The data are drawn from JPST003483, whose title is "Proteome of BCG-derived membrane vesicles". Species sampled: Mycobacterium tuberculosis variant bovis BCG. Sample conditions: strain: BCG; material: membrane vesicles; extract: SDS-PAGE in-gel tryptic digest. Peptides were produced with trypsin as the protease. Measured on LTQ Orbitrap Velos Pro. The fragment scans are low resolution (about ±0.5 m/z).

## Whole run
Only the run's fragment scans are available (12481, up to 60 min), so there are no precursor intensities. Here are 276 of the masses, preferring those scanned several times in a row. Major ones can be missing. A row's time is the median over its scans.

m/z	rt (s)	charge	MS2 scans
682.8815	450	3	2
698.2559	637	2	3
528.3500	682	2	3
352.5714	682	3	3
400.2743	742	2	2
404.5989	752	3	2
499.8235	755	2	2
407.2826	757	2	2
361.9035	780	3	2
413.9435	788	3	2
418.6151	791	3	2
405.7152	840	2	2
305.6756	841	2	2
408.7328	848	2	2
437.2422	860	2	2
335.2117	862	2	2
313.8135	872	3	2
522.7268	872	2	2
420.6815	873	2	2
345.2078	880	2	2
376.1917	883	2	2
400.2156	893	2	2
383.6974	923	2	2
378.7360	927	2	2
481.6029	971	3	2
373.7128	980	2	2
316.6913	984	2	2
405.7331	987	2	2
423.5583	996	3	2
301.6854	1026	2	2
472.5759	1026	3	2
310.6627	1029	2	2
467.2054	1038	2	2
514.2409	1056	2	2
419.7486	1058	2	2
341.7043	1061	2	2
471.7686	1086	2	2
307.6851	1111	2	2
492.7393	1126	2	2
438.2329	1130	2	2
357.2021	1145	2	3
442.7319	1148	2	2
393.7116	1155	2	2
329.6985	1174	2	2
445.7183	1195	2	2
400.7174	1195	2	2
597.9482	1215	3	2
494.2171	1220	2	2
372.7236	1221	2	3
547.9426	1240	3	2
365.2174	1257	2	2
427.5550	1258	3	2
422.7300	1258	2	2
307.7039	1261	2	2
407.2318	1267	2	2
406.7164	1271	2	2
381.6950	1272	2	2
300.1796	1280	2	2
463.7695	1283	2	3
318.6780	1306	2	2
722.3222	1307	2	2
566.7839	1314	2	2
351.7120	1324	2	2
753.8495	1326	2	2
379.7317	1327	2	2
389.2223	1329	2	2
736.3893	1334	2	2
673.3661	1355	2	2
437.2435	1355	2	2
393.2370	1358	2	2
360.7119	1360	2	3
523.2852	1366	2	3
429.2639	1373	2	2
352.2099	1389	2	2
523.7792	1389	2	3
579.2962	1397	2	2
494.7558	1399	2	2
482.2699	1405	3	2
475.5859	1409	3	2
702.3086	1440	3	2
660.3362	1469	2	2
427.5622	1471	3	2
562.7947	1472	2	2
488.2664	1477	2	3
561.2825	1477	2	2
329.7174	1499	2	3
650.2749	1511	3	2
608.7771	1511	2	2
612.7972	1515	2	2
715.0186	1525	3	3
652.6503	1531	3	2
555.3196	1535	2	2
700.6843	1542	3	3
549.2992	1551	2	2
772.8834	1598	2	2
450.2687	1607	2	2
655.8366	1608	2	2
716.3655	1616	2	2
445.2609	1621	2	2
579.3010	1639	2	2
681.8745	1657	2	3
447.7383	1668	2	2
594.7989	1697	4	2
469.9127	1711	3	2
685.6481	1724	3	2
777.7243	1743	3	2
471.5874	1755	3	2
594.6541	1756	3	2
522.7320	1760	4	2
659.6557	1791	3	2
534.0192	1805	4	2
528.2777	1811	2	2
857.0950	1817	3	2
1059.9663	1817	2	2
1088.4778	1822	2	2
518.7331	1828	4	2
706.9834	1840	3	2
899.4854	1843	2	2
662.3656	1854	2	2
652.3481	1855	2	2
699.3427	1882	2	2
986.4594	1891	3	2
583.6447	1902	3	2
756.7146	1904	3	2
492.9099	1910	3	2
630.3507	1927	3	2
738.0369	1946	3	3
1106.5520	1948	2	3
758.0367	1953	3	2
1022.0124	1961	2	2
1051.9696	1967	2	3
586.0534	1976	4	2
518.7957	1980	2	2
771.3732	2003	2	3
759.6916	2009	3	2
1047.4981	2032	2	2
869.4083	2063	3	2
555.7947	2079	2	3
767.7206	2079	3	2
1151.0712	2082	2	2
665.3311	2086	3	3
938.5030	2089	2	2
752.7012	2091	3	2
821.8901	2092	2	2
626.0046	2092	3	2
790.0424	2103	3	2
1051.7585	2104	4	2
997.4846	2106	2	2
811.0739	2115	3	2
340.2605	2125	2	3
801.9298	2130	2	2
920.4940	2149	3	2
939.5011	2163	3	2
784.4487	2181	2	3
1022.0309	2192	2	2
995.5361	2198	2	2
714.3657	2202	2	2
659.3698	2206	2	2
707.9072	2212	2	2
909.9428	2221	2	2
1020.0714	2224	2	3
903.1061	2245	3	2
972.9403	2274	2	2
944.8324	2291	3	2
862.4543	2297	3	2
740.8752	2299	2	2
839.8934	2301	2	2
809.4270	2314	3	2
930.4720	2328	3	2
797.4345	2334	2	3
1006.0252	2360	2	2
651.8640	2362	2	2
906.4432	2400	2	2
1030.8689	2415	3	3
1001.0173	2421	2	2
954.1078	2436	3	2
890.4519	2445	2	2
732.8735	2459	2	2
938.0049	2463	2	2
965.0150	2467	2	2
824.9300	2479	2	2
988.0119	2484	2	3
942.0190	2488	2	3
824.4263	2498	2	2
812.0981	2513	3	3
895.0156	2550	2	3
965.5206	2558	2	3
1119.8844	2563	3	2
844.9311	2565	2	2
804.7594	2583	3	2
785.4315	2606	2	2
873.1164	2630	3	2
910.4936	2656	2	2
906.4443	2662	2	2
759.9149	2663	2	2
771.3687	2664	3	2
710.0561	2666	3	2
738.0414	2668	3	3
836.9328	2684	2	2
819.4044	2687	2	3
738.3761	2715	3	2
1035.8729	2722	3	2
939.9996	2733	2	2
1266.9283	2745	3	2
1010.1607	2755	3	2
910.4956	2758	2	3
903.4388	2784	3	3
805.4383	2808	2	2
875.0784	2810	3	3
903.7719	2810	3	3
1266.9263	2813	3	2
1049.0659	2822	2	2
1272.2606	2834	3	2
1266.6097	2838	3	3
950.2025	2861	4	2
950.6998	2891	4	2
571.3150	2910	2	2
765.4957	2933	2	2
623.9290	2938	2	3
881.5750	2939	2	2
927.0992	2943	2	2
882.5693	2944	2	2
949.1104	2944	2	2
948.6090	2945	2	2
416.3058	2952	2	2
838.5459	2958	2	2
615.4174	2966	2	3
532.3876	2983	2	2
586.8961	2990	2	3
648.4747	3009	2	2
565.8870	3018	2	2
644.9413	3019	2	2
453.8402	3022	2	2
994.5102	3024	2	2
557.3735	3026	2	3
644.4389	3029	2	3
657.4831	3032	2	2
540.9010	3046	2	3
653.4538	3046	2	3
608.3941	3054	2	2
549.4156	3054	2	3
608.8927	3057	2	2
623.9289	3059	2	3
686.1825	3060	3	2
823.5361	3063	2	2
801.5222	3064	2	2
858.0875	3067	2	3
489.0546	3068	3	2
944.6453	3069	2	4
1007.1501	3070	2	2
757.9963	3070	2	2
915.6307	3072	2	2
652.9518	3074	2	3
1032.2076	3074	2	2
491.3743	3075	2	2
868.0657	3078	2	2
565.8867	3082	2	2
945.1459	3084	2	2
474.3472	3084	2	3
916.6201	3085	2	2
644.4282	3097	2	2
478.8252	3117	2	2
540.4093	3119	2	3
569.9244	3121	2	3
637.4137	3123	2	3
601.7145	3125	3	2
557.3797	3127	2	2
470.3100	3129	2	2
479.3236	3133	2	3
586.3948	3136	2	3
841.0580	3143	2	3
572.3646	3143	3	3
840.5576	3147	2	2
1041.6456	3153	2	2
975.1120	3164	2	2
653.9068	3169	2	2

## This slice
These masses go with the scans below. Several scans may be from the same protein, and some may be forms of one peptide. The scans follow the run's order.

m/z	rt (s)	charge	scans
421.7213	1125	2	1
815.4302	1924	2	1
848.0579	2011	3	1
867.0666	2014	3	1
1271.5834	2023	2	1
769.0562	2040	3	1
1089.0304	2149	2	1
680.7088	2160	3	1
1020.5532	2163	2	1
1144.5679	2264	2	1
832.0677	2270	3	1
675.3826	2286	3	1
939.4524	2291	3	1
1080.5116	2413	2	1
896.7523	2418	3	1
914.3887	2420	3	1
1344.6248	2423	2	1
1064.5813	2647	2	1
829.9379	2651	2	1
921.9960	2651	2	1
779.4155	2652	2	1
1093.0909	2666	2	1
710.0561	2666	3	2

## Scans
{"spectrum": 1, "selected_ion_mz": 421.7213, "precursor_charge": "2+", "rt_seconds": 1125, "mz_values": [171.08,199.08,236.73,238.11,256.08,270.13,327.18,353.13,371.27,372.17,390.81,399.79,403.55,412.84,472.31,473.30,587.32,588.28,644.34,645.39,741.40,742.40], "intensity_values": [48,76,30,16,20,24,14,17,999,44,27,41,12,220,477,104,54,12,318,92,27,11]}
Proposed sequence: TPGDPVTR - 0.99
Marked peaks:
a2	171.08
b2	199.08
y4^2	236.73
b3-H2O	238.11
b3	256.08
b4-H2O	353.13
y7^2 or b4	371.27
p-H2O^2	412.84
y4	472.31
y4 13C	473.30
y5	587.32
y5 13C	588.28
y6	644.34
y6 13C	645.39
y7	741.40
y7 13C	742.40

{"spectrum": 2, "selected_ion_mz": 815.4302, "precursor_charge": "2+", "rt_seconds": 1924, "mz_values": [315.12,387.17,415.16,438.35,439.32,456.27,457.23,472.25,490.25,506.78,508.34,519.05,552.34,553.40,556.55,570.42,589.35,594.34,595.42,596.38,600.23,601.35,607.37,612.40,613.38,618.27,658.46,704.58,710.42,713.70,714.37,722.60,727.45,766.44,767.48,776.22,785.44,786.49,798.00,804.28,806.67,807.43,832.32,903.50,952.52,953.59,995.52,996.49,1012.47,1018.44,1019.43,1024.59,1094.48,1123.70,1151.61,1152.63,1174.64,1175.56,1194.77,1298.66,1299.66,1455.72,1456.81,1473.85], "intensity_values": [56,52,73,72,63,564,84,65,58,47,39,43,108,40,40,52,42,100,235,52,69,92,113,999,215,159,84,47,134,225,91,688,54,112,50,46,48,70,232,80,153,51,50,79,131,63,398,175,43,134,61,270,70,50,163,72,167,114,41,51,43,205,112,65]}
Proposed sequence: GEQFGVWVDRPLAR - 0.99
Marked peaks:
b3	315.12
y4-H2O	438.35
y4	456.27
y4 13C	457.23
y8^2	506.78
b5	519.05
y9^2	556.55
y5-H2O	594.34
y5-NH3	595.42
y5-NH3 13C	596.38
b6-H2O	600.23
b6-NH3	601.35
y5	612.40
y5 13C	613.38
b6	618.27
y11^2	658.46
y6-NH3	710.42
y12^2	722.60
y6	727.45
b7-H2O	786.49
b7	804.28
p-H2O^2	806.67
b8	903.50
y8-NH3	995.52
y8-NH3 13C	996.49
y8	1012.47
b9	1018.44
b9 13C	1019.43
y10-NH3	1151.61
y10-NH3 13C	1152.63
b10	1174.64
b10 13C	1175.56
y11-NH3	1298.66
y11-NH3 13C	1299.66
b13	1455.72
b13 13C	1456.81

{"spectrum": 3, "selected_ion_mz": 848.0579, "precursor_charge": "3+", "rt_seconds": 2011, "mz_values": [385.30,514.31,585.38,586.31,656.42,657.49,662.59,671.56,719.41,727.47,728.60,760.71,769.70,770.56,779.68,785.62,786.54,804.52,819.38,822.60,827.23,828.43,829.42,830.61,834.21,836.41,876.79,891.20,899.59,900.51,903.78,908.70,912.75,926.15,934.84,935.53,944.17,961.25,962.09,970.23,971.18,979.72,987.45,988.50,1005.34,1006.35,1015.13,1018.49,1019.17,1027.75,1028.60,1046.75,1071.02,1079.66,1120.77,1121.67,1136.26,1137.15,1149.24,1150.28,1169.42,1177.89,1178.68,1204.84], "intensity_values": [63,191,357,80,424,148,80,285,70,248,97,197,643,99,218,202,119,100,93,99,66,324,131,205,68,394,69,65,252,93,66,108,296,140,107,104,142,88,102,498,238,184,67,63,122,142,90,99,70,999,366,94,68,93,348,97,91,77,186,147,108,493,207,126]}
Proposed sequence: STGGWDDDGNPVHGTFATAAAELPR - 0.99
Marked peaks:
y3	385.30
y4	514.31
y5	585.38
y6	656.42
y6 13C	657.49
y13^2	671.56
b7	719.41
y7	727.47
y7 13C	728.60
y15^2	769.70
y24^3	819.38
b16^2	822.60
y8	828.43
y8 13C	829.42
b8	834.21
b9	891.20
y9 or b18-H2O^2	899.59
b18^2	908.70
y18^2	912.75
b19^2	944.17
y19^2	970.23
b20^2	979.72
b10-H2O	987.45
b10	1005.34
b21^2	1015.13
y20^2	1027.75
b22^2	1079.66
y21^2	1120.77
b23^2	1136.26
y22^2	1149.24
y23^2	1177.89

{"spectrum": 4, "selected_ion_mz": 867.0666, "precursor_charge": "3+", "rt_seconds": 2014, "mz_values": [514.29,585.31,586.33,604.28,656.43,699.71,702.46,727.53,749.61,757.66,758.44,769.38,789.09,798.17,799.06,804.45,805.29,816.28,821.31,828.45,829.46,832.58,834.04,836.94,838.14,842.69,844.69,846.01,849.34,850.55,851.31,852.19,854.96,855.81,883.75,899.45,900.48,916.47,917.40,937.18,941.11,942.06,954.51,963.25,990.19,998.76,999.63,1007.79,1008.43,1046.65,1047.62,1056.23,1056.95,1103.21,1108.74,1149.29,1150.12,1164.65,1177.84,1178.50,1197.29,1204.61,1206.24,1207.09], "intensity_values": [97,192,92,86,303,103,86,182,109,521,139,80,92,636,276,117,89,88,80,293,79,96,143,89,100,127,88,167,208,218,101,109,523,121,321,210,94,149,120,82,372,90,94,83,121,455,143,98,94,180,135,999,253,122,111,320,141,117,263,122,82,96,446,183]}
Compared with scan 3, this peptide measures about 57.03 Da heavier. The peaks in common include that scan's y4, y5, y6, y7 and y8. Moved by the same mass, divided by the ion's charge: that scan's b18^2 to 937.18, b23^2 to 1164.65, y15^2 to 798.17, y18^2 to 941.11, y19^2 to 998.76.
Proposed sequence: STGGWDDDGNPVH[Carbamidomethyl]GTFATAAAELPR - 0.70
Marked peaks:
y4	514.29
y5	585.31
y5 13C	586.33
b6	604.28
y6	656.43
y7	727.53
y14^2	749.61
y15^2	798.17
b8-H2O	816.28
y8	828.45
y8 13C	829.46
y16^2	854.96
y17^2	883.75
y9	899.45
y9 13C	900.48
b18^2	937.18
y18^2	941.11
y19^2	998.76
y10	1046.65
y10 13C	1047.62
y20^2	1056.23
y21^2	1149.29
b23^2	1164.65
y22^2	1177.84
y12	1204.61
y23^2	1206.24

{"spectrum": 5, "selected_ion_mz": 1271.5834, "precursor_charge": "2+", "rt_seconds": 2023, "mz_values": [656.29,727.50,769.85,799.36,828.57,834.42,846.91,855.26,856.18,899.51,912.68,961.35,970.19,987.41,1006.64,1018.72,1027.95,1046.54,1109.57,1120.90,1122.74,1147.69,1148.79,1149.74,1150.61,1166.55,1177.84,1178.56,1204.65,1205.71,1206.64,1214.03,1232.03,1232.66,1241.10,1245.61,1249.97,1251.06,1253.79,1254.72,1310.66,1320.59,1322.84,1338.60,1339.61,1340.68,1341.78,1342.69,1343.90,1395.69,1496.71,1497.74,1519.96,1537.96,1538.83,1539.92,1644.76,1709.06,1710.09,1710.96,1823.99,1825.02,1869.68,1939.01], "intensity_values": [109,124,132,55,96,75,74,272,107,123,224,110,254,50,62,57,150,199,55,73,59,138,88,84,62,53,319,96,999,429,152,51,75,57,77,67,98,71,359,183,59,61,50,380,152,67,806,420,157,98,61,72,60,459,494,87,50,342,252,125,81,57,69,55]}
Same neutral mass as scan 3, at another charge and at about the same time. The peaks in common include that scan's y7, y8, y15^2, y18^2, y19^2, y20^2, y21^2 and y23^2.
Proposed sequence: STGGWDDDGNPVHGTFATAAAELPR - 0.99
Marked peaks:
y6	656.29
y7	727.50
y15^2	769.85
y8	828.57
b8	834.42
y17^2	855.26
y9	899.51
y18^2	912.68
y19^2	970.19
b10-H2O	987.41
y20-H2O^2	1018.72
y20^2	1027.95
y10	1046.54
y21^2	1120.90
y11	1147.69
y11 13C	1148.79
y23^2	1177.84
y12	1204.65
y12 13C	1205.71
a13	1310.66
b13-H2O	1320.59
b13	1338.60
b13 13C	1339.61
y13	1341.78
y13 13C	1342.69
b14	1395.69
b15	1496.71
y15-H2O	1519.96
y15	1537.96
y15 13C	1538.83
y17	1709.06
y17 13C	1710.09
y18	1823.99
y18 13C	1825.02
y19	1939.01

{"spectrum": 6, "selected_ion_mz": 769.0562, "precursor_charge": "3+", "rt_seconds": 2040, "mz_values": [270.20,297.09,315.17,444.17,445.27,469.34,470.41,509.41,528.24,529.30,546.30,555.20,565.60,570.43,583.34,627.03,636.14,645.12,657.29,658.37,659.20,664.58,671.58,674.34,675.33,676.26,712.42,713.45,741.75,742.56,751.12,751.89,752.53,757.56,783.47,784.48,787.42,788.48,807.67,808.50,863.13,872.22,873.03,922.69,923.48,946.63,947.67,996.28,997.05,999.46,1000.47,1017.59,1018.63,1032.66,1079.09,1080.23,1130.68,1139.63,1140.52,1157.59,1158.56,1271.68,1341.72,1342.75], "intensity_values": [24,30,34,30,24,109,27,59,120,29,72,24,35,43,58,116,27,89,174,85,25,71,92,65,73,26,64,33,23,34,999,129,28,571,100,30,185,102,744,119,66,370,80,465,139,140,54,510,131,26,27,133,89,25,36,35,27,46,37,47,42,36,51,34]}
Proposed sequence: QWFTELPDGTIAYAENPPKK - 0.99
Marked peaks:
b2-H2O	297.09
b2	315.17
b3-H2O	444.17
y4	469.34
y4 13C	470.41
b4-NH3	546.30
y5	583.34
y12^2 or b11^2	645.12
b12-H2O^2	671.58
b5-H2O	674.34
b5-NH3	675.33
b5-NH3 13C	676.26
y6	712.42
y6 13C	713.45
y14^2	751.12
y7	783.47
y7 13C	784.48
b6-H2O	787.42
b6-H2O 13C	788.48
y15^2	807.67
y16^2	872.22
y17^2	922.69
y8	946.63
y8 13C	947.67
y18^2	996.28
b8-H2O	999.46
y9	1017.59
y9 13C	1018.63
y10	1130.68
b10-H2O	1157.59
b12-H2O	1341.72
b12-H2O 13C	1342.75

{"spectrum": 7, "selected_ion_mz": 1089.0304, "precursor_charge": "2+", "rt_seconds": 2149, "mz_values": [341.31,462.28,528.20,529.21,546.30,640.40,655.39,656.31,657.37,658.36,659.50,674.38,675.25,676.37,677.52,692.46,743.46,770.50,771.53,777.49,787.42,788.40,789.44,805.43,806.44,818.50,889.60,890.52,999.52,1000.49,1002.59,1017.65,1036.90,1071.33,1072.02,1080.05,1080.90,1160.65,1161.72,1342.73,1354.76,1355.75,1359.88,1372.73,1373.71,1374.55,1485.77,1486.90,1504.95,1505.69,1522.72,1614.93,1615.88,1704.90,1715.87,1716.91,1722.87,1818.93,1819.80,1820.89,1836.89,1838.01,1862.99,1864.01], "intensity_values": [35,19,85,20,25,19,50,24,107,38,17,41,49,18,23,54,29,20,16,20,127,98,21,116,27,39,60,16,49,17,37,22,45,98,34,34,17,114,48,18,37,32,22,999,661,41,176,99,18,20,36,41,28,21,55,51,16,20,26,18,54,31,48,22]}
Against scan 6, the neutral mass is about 128.10 Da lighter. Shifted by that mass: scan 6's y4 to 341.31 (y3 here), y7 to 655.39 (y6 here), y8 to 818.50 (y7 here), y9 to 889.60 (y8 here), y10 to 1002.59 (y9 here).
Proposed sequence: QWFTELPDGTIAYAENPPK - 0.99
Marked peaks:
y3	341.31
b3	462.28
b4-NH3	546.30
y6	655.39
y6 13C	656.31
b5-H2O	674.38
b5-NH3	675.25
b5-NH3 13C	676.37
b5	692.46
y14^2	743.46
a6	777.49
b6-H2O	787.42
b6	805.43
b6 13C	806.44
y7	818.50
y8	889.60
y8 13C	890.52
b8-H2O	999.52
y9	1002.59
b8	1017.65
p-H2O^2	1080.05
y11	1160.65
y11 13C	1161.72
b12-NH3	1342.73
y13-H2O	1354.76
b12	1359.88
y13	1372.73
y13 13C	1373.71
y14	1485.77
y14 13C	1486.90
b13	1522.72
y15	1614.93
y15 13C	1615.88
b15-H2O	1704.90
y16	1715.87
y16 13C	1716.91
b15	1722.87
b16-H2O	1818.93
b16-NH3	1819.80
b16-NH3 13C	1820.89
b16	1836.89
b16 13C	1838.01
y17	1862.99
y17 13C	1864.01

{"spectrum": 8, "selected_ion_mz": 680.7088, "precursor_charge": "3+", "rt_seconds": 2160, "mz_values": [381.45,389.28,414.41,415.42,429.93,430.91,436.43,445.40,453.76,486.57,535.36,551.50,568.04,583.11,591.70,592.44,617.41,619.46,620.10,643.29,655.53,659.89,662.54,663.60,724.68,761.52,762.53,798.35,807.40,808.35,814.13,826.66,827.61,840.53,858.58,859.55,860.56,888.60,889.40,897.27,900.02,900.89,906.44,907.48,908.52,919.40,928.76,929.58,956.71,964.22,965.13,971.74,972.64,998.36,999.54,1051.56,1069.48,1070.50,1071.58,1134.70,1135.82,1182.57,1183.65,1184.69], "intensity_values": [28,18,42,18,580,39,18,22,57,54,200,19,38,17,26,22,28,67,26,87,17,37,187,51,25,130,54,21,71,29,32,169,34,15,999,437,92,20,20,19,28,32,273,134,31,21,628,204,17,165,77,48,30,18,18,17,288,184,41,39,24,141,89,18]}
Proposed sequence: IAGM[Oxidation]GFDVVYLPPIHPIGK - 0.99
Marked peaks:
y7^2	381.45
y4	414.41
y8^2	429.93
b9^2	453.76
b10^2	535.36
y10^2	568.04
y11^2	617.41
y18^3	643.29
y13^2	724.68
y7	761.52
y7 13C	762.53
b8	807.40
b8 13C	808.35
b15^2	814.13
y15^2	826.66
y8	858.58
y8 13C	859.55
y16^2	900.02
b9	906.44
b9 13C	907.48
y17^2	928.76
y18^2	964.22
y9	971.74
y9 13C	972.64
b10	1069.48
b10 13C	1070.50
y10	1134.70
y10 13C	1135.82
b11	1182.57
b11 13C	1183.65

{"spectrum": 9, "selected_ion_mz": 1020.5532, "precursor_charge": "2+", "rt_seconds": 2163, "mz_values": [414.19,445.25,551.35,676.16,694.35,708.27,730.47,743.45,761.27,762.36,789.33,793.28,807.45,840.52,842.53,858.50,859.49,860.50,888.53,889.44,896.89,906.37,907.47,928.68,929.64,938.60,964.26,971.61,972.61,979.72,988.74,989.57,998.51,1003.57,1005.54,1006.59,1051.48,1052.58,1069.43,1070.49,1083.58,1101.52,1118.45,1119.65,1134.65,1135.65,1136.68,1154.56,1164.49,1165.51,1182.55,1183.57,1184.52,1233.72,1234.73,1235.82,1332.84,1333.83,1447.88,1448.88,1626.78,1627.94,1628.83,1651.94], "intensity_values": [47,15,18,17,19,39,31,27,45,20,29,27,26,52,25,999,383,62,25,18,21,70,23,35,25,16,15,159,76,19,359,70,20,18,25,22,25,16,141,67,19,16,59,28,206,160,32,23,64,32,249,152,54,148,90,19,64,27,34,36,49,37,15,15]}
The same neutral mass as scan 8, at another charge and at about the same time. Recurring here: scan 8's b9, b10, b11, y4, y8, y9, y10 and y17^2.
Proposed sequence: IAGM[Oxidation]GFDVVYLPPIHPIGK - 0.99
Marked peaks:
y4	414.19
y5	551.35
b7	708.27
y7-H2O	743.45
b8-H2O	789.33
b8	807.45
y8-H2O	840.52
y8	858.50
y8 13C	859.49
b9-H2O	888.53
b9-H2O 13C	889.44
b9	906.37
b9 13C	907.47
y17^2	928.68
y9	971.61
y9 13C	972.61
b10-H2O	1051.48
b10-H2O 13C	1052.58
b10	1069.43
b10 13C	1070.49
y10	1134.65
y10 13C	1135.65
a11	1154.56
b11-H2O	1164.49
b11-H2O 13C	1165.51
b11	1182.55
b11 13C	1183.57
y11	1233.72
y11 13C	1234.73
y12	1332.84
y12 13C	1333.83
y13	1447.88
y13 13C	1448.88
b15	1626.78
b15 13C	1627.94

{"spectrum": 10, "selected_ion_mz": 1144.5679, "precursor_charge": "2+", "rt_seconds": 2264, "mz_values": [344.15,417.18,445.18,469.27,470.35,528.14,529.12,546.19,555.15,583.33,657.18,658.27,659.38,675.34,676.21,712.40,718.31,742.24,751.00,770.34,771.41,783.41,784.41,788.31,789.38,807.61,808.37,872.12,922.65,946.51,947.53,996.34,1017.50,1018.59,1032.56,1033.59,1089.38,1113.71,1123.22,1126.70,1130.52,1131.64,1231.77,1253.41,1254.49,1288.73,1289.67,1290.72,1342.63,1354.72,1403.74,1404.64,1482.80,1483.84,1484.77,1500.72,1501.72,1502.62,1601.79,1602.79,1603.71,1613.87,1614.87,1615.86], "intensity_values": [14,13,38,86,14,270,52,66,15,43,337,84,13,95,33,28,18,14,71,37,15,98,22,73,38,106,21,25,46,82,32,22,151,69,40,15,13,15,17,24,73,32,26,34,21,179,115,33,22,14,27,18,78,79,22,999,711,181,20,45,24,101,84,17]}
Compared with scan 6, this peptide measures about 17.03 Da lighter. The peaks in common include scan 6's y6, y7, y8, y9, y14^2, y15^2, y16^2 and y17^2.
Proposed sequence: [Gln->pyro-Glu]-QWFTELPDGTIAYAENPPKK - 0.99
Marked peaks:
a3	417.18
b3	445.18
y4	469.27
y4 13C	470.35
b4-H2O	528.14
b4	546.19
y5	583.33
b5-H2O	657.18
b5	675.34
b5 13C	676.21
y6	712.40
y14^2	751.00
b6-H2O	770.34
y7	783.41
y7 13C	784.41
b6	788.31
b6 13C	789.38
y15^2	807.61
y16^2	872.12
y17^2	922.65
y8	946.51
y8 13C	947.53
y9	1017.50
y9 13C	1018.59
y11	1231.77
b11-H2O	1253.41
y12	1288.73
y12 13C	1289.67
b12	1342.63
y13	1403.74
y13 13C	1404.64
y14-H2O	1482.80
y14-NH3	1483.84
y14-NH3 13C	1484.77
y14	1500.72
y14 13C	1501.72
y15	1613.87
y15 13C	1614.87

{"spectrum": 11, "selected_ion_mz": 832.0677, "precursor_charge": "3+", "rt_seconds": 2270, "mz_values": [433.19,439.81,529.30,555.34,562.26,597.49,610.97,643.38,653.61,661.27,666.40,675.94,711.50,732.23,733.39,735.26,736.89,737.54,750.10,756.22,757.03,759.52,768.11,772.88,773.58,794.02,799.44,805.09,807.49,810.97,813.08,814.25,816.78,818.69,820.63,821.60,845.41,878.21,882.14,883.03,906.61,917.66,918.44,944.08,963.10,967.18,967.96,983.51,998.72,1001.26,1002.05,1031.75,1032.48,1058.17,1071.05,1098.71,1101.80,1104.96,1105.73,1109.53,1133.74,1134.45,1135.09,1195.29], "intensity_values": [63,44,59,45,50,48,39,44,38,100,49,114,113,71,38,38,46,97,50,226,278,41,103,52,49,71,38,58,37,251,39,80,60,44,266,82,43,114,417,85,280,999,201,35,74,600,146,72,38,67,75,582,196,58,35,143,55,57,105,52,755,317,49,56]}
Proposed sequence: DLGM[Oxidation]EVALDLALQC[Carbamidomethyl]APDHPWAR - 0.99
Marked peaks:
b4	433.19
y4	529.30
b5	562.26
b6	661.27
y5	666.40
y11^2	675.94
y12^2	711.50
b7	732.23
b7 13C	733.39
y20^3	756.22
y13^2	768.11
b8	845.41
y7	878.21
y15^2	882.14
y16^2	917.66
y17^2	967.18
b18^2	983.51
y18^2	1031.75
y9	1109.53
y20^2	1133.74

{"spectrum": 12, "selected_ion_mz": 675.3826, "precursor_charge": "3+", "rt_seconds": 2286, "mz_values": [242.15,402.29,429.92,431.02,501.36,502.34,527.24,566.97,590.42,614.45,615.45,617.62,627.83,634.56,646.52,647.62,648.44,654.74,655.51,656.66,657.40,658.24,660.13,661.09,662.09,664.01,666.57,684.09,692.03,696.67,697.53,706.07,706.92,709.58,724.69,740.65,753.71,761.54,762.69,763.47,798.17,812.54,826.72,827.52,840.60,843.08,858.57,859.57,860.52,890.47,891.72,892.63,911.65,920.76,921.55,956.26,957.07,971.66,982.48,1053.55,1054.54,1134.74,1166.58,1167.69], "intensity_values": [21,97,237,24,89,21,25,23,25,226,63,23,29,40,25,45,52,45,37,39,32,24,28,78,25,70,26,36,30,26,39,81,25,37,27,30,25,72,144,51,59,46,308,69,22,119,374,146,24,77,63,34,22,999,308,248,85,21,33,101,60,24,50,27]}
Compared with scan 9, this peptide measures about 15.97 Da lighter. The peaks in common include that scan's y8, y9 and y10. Shifted by that mass, divided by the ion's charge: that scan's b9 to 890.47, b10 to 1053.55, b11 to 1166.58, y17^2 to 920.76.
Proposed sequence: IAGMGFDVVYLPPIHPIGK - 0.90
Marked peaks:
b3	242.15
a5	402.29
y8^2	429.92
b10^2	527.24
y17^3	614.45
y7	761.54
y14^2	798.17
y15^2	826.72
y8	858.57
y8 13C	859.57
b9	890.47
y17^2	920.76
y18^2	956.26
y9	971.66
b10	1053.55
b10 13C	1054.54
y10	1134.74
b11	1166.58
b11 13C	1167.69

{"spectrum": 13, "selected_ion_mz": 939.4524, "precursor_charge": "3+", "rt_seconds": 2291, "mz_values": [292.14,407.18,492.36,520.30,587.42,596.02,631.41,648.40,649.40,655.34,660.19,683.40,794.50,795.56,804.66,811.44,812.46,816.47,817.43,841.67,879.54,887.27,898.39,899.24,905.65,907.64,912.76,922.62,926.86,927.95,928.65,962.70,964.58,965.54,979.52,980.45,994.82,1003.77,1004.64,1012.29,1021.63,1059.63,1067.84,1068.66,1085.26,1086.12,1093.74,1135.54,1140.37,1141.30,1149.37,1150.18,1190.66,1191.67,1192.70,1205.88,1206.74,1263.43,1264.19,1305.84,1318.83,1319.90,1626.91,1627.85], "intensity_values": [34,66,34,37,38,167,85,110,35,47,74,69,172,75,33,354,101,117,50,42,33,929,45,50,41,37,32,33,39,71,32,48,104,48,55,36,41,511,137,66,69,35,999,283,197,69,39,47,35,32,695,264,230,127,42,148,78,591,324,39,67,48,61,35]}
Proposed sequence: KYQDIYPLNFDNDPEGLYDEVLR - 0.99
Marked peaks:
b2	292.14
y10^2	596.02
y5	631.41
b5	648.40
b5 13C	649.40
y6	794.50
y6 13C	795.56
b6	811.44
b6 13C	812.46
y14^2	841.67
y15^2	898.39
y7	907.64
y8	964.58
y8 13C	965.54
y17^2	1003.77
b8	1021.63
y18^2	1085.26
b9	1135.54
y10	1190.66
y10 13C	1191.67
y21^2	1263.43
y11	1305.84
b13	1626.91
b13 13C	1627.85

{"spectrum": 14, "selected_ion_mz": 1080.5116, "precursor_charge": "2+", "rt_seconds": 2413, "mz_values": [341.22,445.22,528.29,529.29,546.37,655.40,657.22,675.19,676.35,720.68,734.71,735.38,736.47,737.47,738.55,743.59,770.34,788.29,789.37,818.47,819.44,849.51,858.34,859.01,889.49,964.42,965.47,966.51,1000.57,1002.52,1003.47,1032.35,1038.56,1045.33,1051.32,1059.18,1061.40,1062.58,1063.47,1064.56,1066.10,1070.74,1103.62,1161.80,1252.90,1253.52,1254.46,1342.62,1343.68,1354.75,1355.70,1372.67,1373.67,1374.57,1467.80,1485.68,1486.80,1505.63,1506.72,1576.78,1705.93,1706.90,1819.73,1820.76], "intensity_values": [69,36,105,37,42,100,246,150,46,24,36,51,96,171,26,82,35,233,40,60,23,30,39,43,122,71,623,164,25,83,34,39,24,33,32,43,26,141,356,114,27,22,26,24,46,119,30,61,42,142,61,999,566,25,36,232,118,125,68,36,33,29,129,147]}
Relative to scan 7, this peptide measures about 17.04 Da lighter. Shared peaks include scan 7's y3, y6, y7, y8, y9, y13, y14 and y14^2. Moved by the same mass: scan 7's b3 to 445.22, b5 to 675.19, b6 to 788.29, b12 to 1342.62, b13 to 1505.63.
Proposed sequence: [Gln->pyro-Glu]-QWFTELPDGTIAYAENPPK - 0.99
Marked peaks:
y3	341.22
b3	445.22
b4-H2O	528.29
y6	655.40
b5-H2O	657.22
b5	675.19
b5 13C	676.35
y14^2	743.59
b6-H2O	770.34
b6	788.29
b6 13C	789.37
y7	818.47
y7 13C	819.44
y16-H2O^2	849.51
y16^2	858.34
y8	889.49
y9	1002.52
y9 13C	1003.47
y10	1103.62
b11-H2O	1253.52
b12	1342.62
b12 13C	1343.68
y13	1372.67
y13 13C	1373.67
y14-H2O	1467.80
y14	1485.68
y14 13C	1486.80
b13	1505.63
b13 13C	1506.72
b14	1576.78
b16	1819.73
b16 13C	1820.76

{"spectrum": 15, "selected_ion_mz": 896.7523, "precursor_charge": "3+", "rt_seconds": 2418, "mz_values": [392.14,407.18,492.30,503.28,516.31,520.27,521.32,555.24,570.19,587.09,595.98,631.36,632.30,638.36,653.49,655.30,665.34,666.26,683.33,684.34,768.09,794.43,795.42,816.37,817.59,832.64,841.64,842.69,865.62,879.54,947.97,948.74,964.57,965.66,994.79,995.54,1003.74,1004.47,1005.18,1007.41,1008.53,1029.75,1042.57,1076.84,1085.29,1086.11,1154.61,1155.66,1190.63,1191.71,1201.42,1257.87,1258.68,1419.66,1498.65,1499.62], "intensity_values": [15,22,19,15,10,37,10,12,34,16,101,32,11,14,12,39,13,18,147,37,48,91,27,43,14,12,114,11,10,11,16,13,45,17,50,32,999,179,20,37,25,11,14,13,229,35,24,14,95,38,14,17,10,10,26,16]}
Relative to scan 13, this peptide measures about 128.10 Da lighter. Shared peaks include that scan's y5, y6, y8, y10, y10^2, y14^2, y17^2 and y18^2. Shifted by that mass: that scan's b5 to 520.27 (b4 here), b6 to 683.33 (b5 here), b9 to 1007.41 (b8 here), b13 to 1498.65 (b12 here).
Proposed sequence: YQDIYPLNFDNDPEGLYDEVLR - 0.99
Marked peaks:
b3	407.18
b4	520.27
b4 13C	521.32
y10^2	595.98
y5	631.36
y5 13C	632.30
a5	655.30
b5	683.33
b5 13C	684.34
y13^2	768.09
y6	794.43
y6 13C	795.42
y14^2	841.64
y8	964.57
y8 13C	965.66
y17^2	1003.74
b8	1007.41
b8 13C	1008.53
y18^2	1085.29
b9	1154.61
b9 13C	1155.66
y10	1190.63
y10 13C	1191.71
y12	1419.66
b12	1498.65
b12 13C	1499.62

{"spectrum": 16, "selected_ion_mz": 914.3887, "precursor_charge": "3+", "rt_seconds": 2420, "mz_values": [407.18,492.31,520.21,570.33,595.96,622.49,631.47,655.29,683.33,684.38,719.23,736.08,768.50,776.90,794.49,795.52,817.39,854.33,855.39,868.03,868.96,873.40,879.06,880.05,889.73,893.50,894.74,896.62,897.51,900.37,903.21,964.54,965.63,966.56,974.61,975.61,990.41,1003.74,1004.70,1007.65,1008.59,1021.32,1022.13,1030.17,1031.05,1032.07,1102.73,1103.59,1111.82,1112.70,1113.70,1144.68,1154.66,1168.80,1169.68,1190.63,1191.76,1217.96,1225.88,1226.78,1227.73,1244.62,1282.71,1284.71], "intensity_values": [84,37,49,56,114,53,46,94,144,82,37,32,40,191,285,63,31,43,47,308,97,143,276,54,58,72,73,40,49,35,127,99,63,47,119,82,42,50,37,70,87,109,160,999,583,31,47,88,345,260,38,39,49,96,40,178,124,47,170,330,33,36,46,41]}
Compared with scan 15, this peptide measures about 52.91 Da heavier. The peaks in common include scan 15's b4, b5, b8, b9, y5, y8, y10 and y10^2. Moved by the same mass, divided by the ion's charge: scan 15's y14^2 to 868.03, y17^2 to 1030.17, y18^2 to 1111.82.
Proposed sequence: YQDIYPLNFDNDPEGLYDEVLR plus an iron(III) ion in place of three protons (+52.911 Da), site not determined - 0.90
Marked peaks:
b3	407.18
b4	520.21
y10^2	595.96
y5	631.47
a5	655.29
b5	683.33
b5 13C	684.38
y6 or y13^2	794.49
y14^2	868.03
b7	893.50
y8	964.54
y8 13C	965.63
b16^2	974.61
b8-NH3	990.41
b8	1007.65
y17^2	1030.17
y18^2	1111.82
b9	1154.66
y10	1190.63
y10 13C	1191.76
y20^2	1225.88

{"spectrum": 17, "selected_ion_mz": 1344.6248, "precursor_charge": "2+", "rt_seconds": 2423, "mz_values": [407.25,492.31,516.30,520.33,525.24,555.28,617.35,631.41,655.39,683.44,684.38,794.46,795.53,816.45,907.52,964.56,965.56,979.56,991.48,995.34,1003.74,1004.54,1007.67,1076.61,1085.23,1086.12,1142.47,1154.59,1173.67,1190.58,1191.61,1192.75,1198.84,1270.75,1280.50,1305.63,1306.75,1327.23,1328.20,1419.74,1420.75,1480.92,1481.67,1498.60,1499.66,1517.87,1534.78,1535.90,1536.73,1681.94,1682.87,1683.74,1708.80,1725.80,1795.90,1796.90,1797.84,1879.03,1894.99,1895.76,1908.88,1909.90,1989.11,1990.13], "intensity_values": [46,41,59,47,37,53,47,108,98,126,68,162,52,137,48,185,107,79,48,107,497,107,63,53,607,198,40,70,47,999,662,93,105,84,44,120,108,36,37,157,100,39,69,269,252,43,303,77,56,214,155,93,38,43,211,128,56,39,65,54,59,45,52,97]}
The same neutral mass as scan 15, in a different charge state and at about the same time. Shared peaks include scan 15's b12, y5, y6, y8, y10, y12, y17^2 and y18^2.
Proposed sequence: YQDIYPLNFDNDPEGLYDEVLR - 0.99
Marked peaks:
b3	407.25
a4	492.31
y4	516.30
b4	520.33
y5	631.41
a5	655.39
b5	683.44
b5 13C	684.38
y6	794.46
y6 13C	795.53
y7	907.52
y8	964.56
y8 13C	965.56
a8	979.56
y17^2	1003.74
b8	1007.67
y9-NH3	1076.61
y18^2	1085.23
b9	1154.59
y10-NH3	1173.67
y10	1190.58
y10 13C	1191.61
y11	1305.63
y11 13C	1306.75
y12	1419.74
y12 13C	1420.75
b12-NH3	1481.67
b12	1498.60
b12 13C	1499.66
y13-NH3	1517.87
y13	1534.78
y13 13C	1535.90
y14	1681.94
y14 13C	1682.87
y15	1795.90
y15 13C	1796.90
b16	1894.99
y16	1908.88
y16 13C	1909.90
y17-NH3	1989.11

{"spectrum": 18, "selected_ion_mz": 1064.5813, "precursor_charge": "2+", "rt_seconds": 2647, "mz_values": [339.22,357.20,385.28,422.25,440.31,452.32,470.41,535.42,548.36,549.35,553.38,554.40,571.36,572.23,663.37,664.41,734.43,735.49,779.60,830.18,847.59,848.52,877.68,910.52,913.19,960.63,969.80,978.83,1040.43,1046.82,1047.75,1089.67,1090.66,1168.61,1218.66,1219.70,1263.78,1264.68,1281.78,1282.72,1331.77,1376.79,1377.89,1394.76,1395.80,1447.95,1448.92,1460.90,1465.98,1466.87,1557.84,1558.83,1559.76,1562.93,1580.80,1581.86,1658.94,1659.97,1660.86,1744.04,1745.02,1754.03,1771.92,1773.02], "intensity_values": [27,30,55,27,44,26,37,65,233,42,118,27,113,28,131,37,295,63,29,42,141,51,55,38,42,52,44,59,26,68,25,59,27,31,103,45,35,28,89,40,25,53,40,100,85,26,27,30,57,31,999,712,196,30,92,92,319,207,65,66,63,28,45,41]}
Proposed sequence: TALALTPEIEELLADYPLR - 0.99
Marked peaks:
b4-H2O	339.22
b4	357.20
y3	385.28
b5-H2O	452.32
b5	470.41
y4	548.36
y4 13C	549.35
b6-H2O	553.38
b6	571.36
b6 13C	572.23
y5	663.37
y5 13C	664.41
y6	734.43
y6 13C	735.49
y14^2	830.18
y7	847.59
y7 13C	848.52
b9	910.52
y8	960.63
y9	1089.67
y9 13C	1090.66
b11	1168.61
y10	1218.66
y10 13C	1219.70
b12-H2O	1263.78
b12-H2O 13C	1264.68
b12	1281.78
b12 13C	1282.72
y11	1331.77
b13-H2O	1376.79
b13-H2O 13C	1377.89
b13	1394.76
b13 13C	1395.80
b14-H2O	1447.95
y12	1460.90
b14	1465.98
b14 13C	1466.87
y13	1557.84
y13 13C	1558.83
b15-H2O	1562.93
b15	1580.80
b15 13C	1581.86
y14	1658.94
y14 13C	1659.97
b16	1744.04
b16 13C	1745.02
y15-H2O	1754.03
y15	1771.92
y15 13C	1773.02

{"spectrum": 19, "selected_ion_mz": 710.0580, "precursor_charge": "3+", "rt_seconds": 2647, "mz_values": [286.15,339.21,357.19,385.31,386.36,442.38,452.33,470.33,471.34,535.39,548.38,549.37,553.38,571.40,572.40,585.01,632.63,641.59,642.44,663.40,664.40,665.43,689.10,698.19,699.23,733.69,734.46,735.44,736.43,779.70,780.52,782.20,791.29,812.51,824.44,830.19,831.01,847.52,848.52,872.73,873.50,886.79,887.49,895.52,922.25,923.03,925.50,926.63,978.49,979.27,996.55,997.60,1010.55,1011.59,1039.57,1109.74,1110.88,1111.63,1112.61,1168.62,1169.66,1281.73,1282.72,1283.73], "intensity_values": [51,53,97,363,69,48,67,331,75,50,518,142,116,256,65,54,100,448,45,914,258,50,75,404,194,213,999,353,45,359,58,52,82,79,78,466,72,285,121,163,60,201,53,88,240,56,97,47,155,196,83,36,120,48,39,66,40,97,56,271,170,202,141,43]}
The same neutral mass as scan 18, at another charge and at about the same time. Shared peaks include scan 18's b11, b12, y3, y4, y5, y6, y7 and y14^2.
Proposed sequence: TALALTPEIEELLADYPLR - 0.99
Marked peaks:
b3	286.15
b4-H2O	339.21
b4	357.19
y3	385.31
y3 13C	386.36
a5	442.38
b5-H2O	452.33
b5	470.33
b5 13C	471.34
y4	548.38
y4 13C	549.37
b6-H2O	553.38
b6	571.40
b6 13C	572.40
b11^2	585.01
b12-H2O^2	632.63
b12^2	641.59
y5	663.40
y5 13C	664.40
b13-H2O^2	689.10
b13^2	698.19
b14^2	733.69
y6	734.46
y6 13C	735.44
y13^2	779.70
b15^2	791.29
y14^2	830.19
y7	847.52
y7 13C	848.52
b16^2	872.73
y15^2	886.79
y16^2	922.25
y17^2	978.49
b10	1039.57
b11	1168.62
b11 13C	1169.66
b12	1281.73
b12 13C	1282.72

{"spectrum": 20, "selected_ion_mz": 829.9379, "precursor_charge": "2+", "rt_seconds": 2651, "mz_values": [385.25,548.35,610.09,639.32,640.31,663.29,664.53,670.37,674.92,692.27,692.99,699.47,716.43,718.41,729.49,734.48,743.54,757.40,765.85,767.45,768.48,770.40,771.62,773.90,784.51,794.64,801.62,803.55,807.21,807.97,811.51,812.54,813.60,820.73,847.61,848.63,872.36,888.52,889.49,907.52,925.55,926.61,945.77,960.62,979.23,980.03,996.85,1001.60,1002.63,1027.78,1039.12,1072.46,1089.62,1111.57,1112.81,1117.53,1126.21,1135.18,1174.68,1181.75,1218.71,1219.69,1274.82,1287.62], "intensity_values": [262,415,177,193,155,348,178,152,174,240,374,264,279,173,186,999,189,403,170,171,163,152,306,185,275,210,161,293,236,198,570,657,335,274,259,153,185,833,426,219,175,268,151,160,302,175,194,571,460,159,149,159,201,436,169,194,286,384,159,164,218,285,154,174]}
Relative to scan 18, the neutral mass is about 469.29 Da lighter. Shared peaks include that scan's y3, y4, y5, y6, y7, y8, y9 and y10. Shifted by that mass: that scan's b11 to 699.47 (b6 here), b12 to 812.54 (b7 here), b13 to 925.55 (b8 here), b15 to 1111.57 (b10 here), b16 to 1274.82 (b11 here).
Proposed sequence: TPEIEELLADYPLR - 0.99
Marked peaks:
y3	385.25
y4	548.35
y10^2	610.09
y5	663.29
b6	699.47
y6-H2O	716.43
y6	734.48
b7	812.54
b7 13C	813.60
y7	847.61
y7 13C	848.63
b8-H2O	907.52
b8	925.55
y8	960.62
y9	1089.62
b10	1111.57
y10	1218.71
b11	1274.82

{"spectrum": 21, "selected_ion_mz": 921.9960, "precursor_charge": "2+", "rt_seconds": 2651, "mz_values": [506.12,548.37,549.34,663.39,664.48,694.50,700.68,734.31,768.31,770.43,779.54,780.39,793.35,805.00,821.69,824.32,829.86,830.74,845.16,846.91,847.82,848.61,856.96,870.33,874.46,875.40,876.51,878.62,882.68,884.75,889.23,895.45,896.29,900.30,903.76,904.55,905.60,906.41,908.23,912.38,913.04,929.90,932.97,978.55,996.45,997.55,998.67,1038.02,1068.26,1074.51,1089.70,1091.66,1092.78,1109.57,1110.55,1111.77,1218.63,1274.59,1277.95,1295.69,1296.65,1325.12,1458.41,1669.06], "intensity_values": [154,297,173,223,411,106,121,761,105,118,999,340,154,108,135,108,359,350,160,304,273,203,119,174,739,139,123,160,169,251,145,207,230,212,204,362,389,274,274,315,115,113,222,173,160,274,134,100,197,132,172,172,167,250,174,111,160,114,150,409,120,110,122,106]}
Compared with scan 20, this peptide measures about 184.12 Da heavier. Shared peaks include that scan's y4, y5, y6, y9 and y10. Moved by the same mass: that scan's b7 to 996.45 (b9 here), b8 to 1109.57 (b10 here), b10 to 1295.69 (b12 here).
Proposed sequence: ALTPEIEELLADYPLR - 0.99
Marked peaks:
y4	548.37
y5	663.39
y6	734.31
y13^2	779.54
y14^2	829.86
p-H2O^2	913.04
b9-H2O	978.55
b9	996.45
y9	1089.70
b10-H2O	1091.66
b10	1109.57
b10 13C	1110.55
y10	1218.63
b12	1295.69
b12 13C	1296.65

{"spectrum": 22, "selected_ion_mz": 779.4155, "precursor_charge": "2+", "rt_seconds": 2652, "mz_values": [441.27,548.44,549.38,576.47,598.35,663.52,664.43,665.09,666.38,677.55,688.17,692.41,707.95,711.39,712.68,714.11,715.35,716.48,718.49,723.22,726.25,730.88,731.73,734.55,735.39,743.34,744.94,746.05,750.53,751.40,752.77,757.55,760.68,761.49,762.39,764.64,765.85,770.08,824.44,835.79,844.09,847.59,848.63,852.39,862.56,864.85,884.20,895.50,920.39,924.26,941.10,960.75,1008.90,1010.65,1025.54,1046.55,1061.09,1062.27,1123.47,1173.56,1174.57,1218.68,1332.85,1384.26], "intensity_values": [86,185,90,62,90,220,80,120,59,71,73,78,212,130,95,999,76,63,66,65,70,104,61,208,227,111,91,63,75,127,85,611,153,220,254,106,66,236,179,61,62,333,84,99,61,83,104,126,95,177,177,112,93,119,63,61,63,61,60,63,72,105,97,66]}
Against scan 20, the neutral mass is about 101.04 Da lighter. The peaks in common include scan 20's y4, y5, y6, y7, y8 and y10. Shifted by that mass: that scan's b6 to 598.35 (b5 here), b7 to 711.39 (b6 here), b8 to 824.44 (b7 here), b10 to 1010.65 (b9 here), b11 to 1173.56 (b10 here).
Proposed sequence: PEIEELLADYPLR - 0.99
Marked peaks:
a4	441.27
y4	548.44
y4 13C	549.38
b5	598.35
y5	663.52
y5 13C	664.43
y11^2	666.38
b6	711.39
y6	734.55
b7	824.44
y7	847.59
y7 13C	848.63
b8	895.50
y8	960.75
b9	1010.65
b10	1173.56
y10	1218.68

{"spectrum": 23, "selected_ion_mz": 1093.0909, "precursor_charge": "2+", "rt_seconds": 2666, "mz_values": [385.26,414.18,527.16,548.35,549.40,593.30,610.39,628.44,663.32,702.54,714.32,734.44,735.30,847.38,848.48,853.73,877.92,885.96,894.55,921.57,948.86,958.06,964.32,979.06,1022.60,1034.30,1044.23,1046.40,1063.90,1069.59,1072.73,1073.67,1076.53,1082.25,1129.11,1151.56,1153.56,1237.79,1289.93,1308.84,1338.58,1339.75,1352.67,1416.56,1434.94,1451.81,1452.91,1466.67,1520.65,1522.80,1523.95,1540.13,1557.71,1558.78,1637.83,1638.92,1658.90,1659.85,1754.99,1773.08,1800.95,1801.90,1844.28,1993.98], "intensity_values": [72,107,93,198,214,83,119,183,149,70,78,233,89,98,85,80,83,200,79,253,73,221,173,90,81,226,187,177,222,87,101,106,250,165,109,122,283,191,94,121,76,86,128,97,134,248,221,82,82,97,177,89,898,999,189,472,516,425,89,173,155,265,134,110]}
Compared with scan 19, this peptide measures about 57.02 Da heavier. The peaks in common include scan 19's y3, y4, y5, y6 and y7. Shifted by that mass: scan 19's b4 to 414.18, b6 to 628.44, b12 to 1338.58.
Proposed sequence: [Carbamidomethyl]-TALALTPEIEELLADYPLR - 0.70
Marked peaks:
y3	385.26
b4	414.18
y4	548.35
b6-H2O	610.39
b6	628.44
y5	663.32
y6	734.44
y6 13C	735.30
y7	847.38
b12	1338.58
b13	1451.81
b13 13C	1452.91
b14	1522.80
y13	1557.71
y13 13C	1558.78
b15	1637.83
y14	1658.90
y14 13C	1659.85
y15-NH3	1754.99
b16	1800.95

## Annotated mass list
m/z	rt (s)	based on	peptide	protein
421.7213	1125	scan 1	TPGDPVTR	glgE
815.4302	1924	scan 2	GEQFGVWVDRPLAR	glgE
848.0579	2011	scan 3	STGGWDDDGNPVHGTFATAAAELPR	glgE
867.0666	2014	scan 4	STGGWDDDGNPVH[Carbamidomethyl]GTFATAAAELPR (uncertain)	glgE, if the peptide is right
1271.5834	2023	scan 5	STGGWDDDGNPVHGTFATAAAELPR	glgE
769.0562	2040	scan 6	QWFTELPDGTIAYAENPPKK	glgE
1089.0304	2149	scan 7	QWFTELPDGTIAYAENPPK	glgE
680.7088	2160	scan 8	IAGM[Oxidation]GFDVVYLPPIHPIGK	glgE
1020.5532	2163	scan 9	IAGM[Oxidation]GFDVVYLPPIHPIGK	glgE
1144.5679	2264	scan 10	[Gln->pyro-Glu]-QWFTELPDGTIAYAENPPKK	glgE
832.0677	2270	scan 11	DLGM[Oxidation]EVALDLALQC[Carbamidomethyl]APDHPWAR	glgE
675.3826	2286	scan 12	IAGMGFDVVYLPPIHPIGK	glgE
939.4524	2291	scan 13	KYQDIYPLNFDNDPEGLYDEVLR	glgE
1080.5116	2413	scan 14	[Gln->pyro-Glu]-QWFTELPDGTIAYAENPPK	glgE
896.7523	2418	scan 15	YQDIYPLNFDNDPEGLYDEVLR	glgE
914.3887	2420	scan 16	YQDIYPLNFDNDPEGLYDEVLR plus an iron(III) ion in place of three protons (+52.911 Da), site not determined	glgE
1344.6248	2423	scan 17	YQDIYPLNFDNDPEGLYDEVLR	glgE
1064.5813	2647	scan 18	TALALTPEIEELLADYPLR	glgE
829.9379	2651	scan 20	TPEIEELLADYPLR	glgE
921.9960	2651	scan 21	ALTPEIEELLADYPLR	glgE
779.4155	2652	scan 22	PEIEELLADYPLR	glgE
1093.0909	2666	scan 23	[Carbamidomethyl]-TALALTPEIEELLADYPLR (uncertain)	glgE, if the peptide is right
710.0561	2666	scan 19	TALALTPEIEELLADYPLR	glgE

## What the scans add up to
- Scans 1, 2, 3, 5, 6, 7, 8, 9, 10, 11, 12, 13, 14, 15, 16, 17, 18, 19, 20, 21 and 22: 13 peptides of Alpha-1,4-glucan:maltose-1-phosphate maltosyltransferase (glgE, P9WQ17). These scans cover residues 185-211, 217-230, 241-284, 336-357 and 361-402 of its 701 residues. Scans 4 and 23 may belong here too.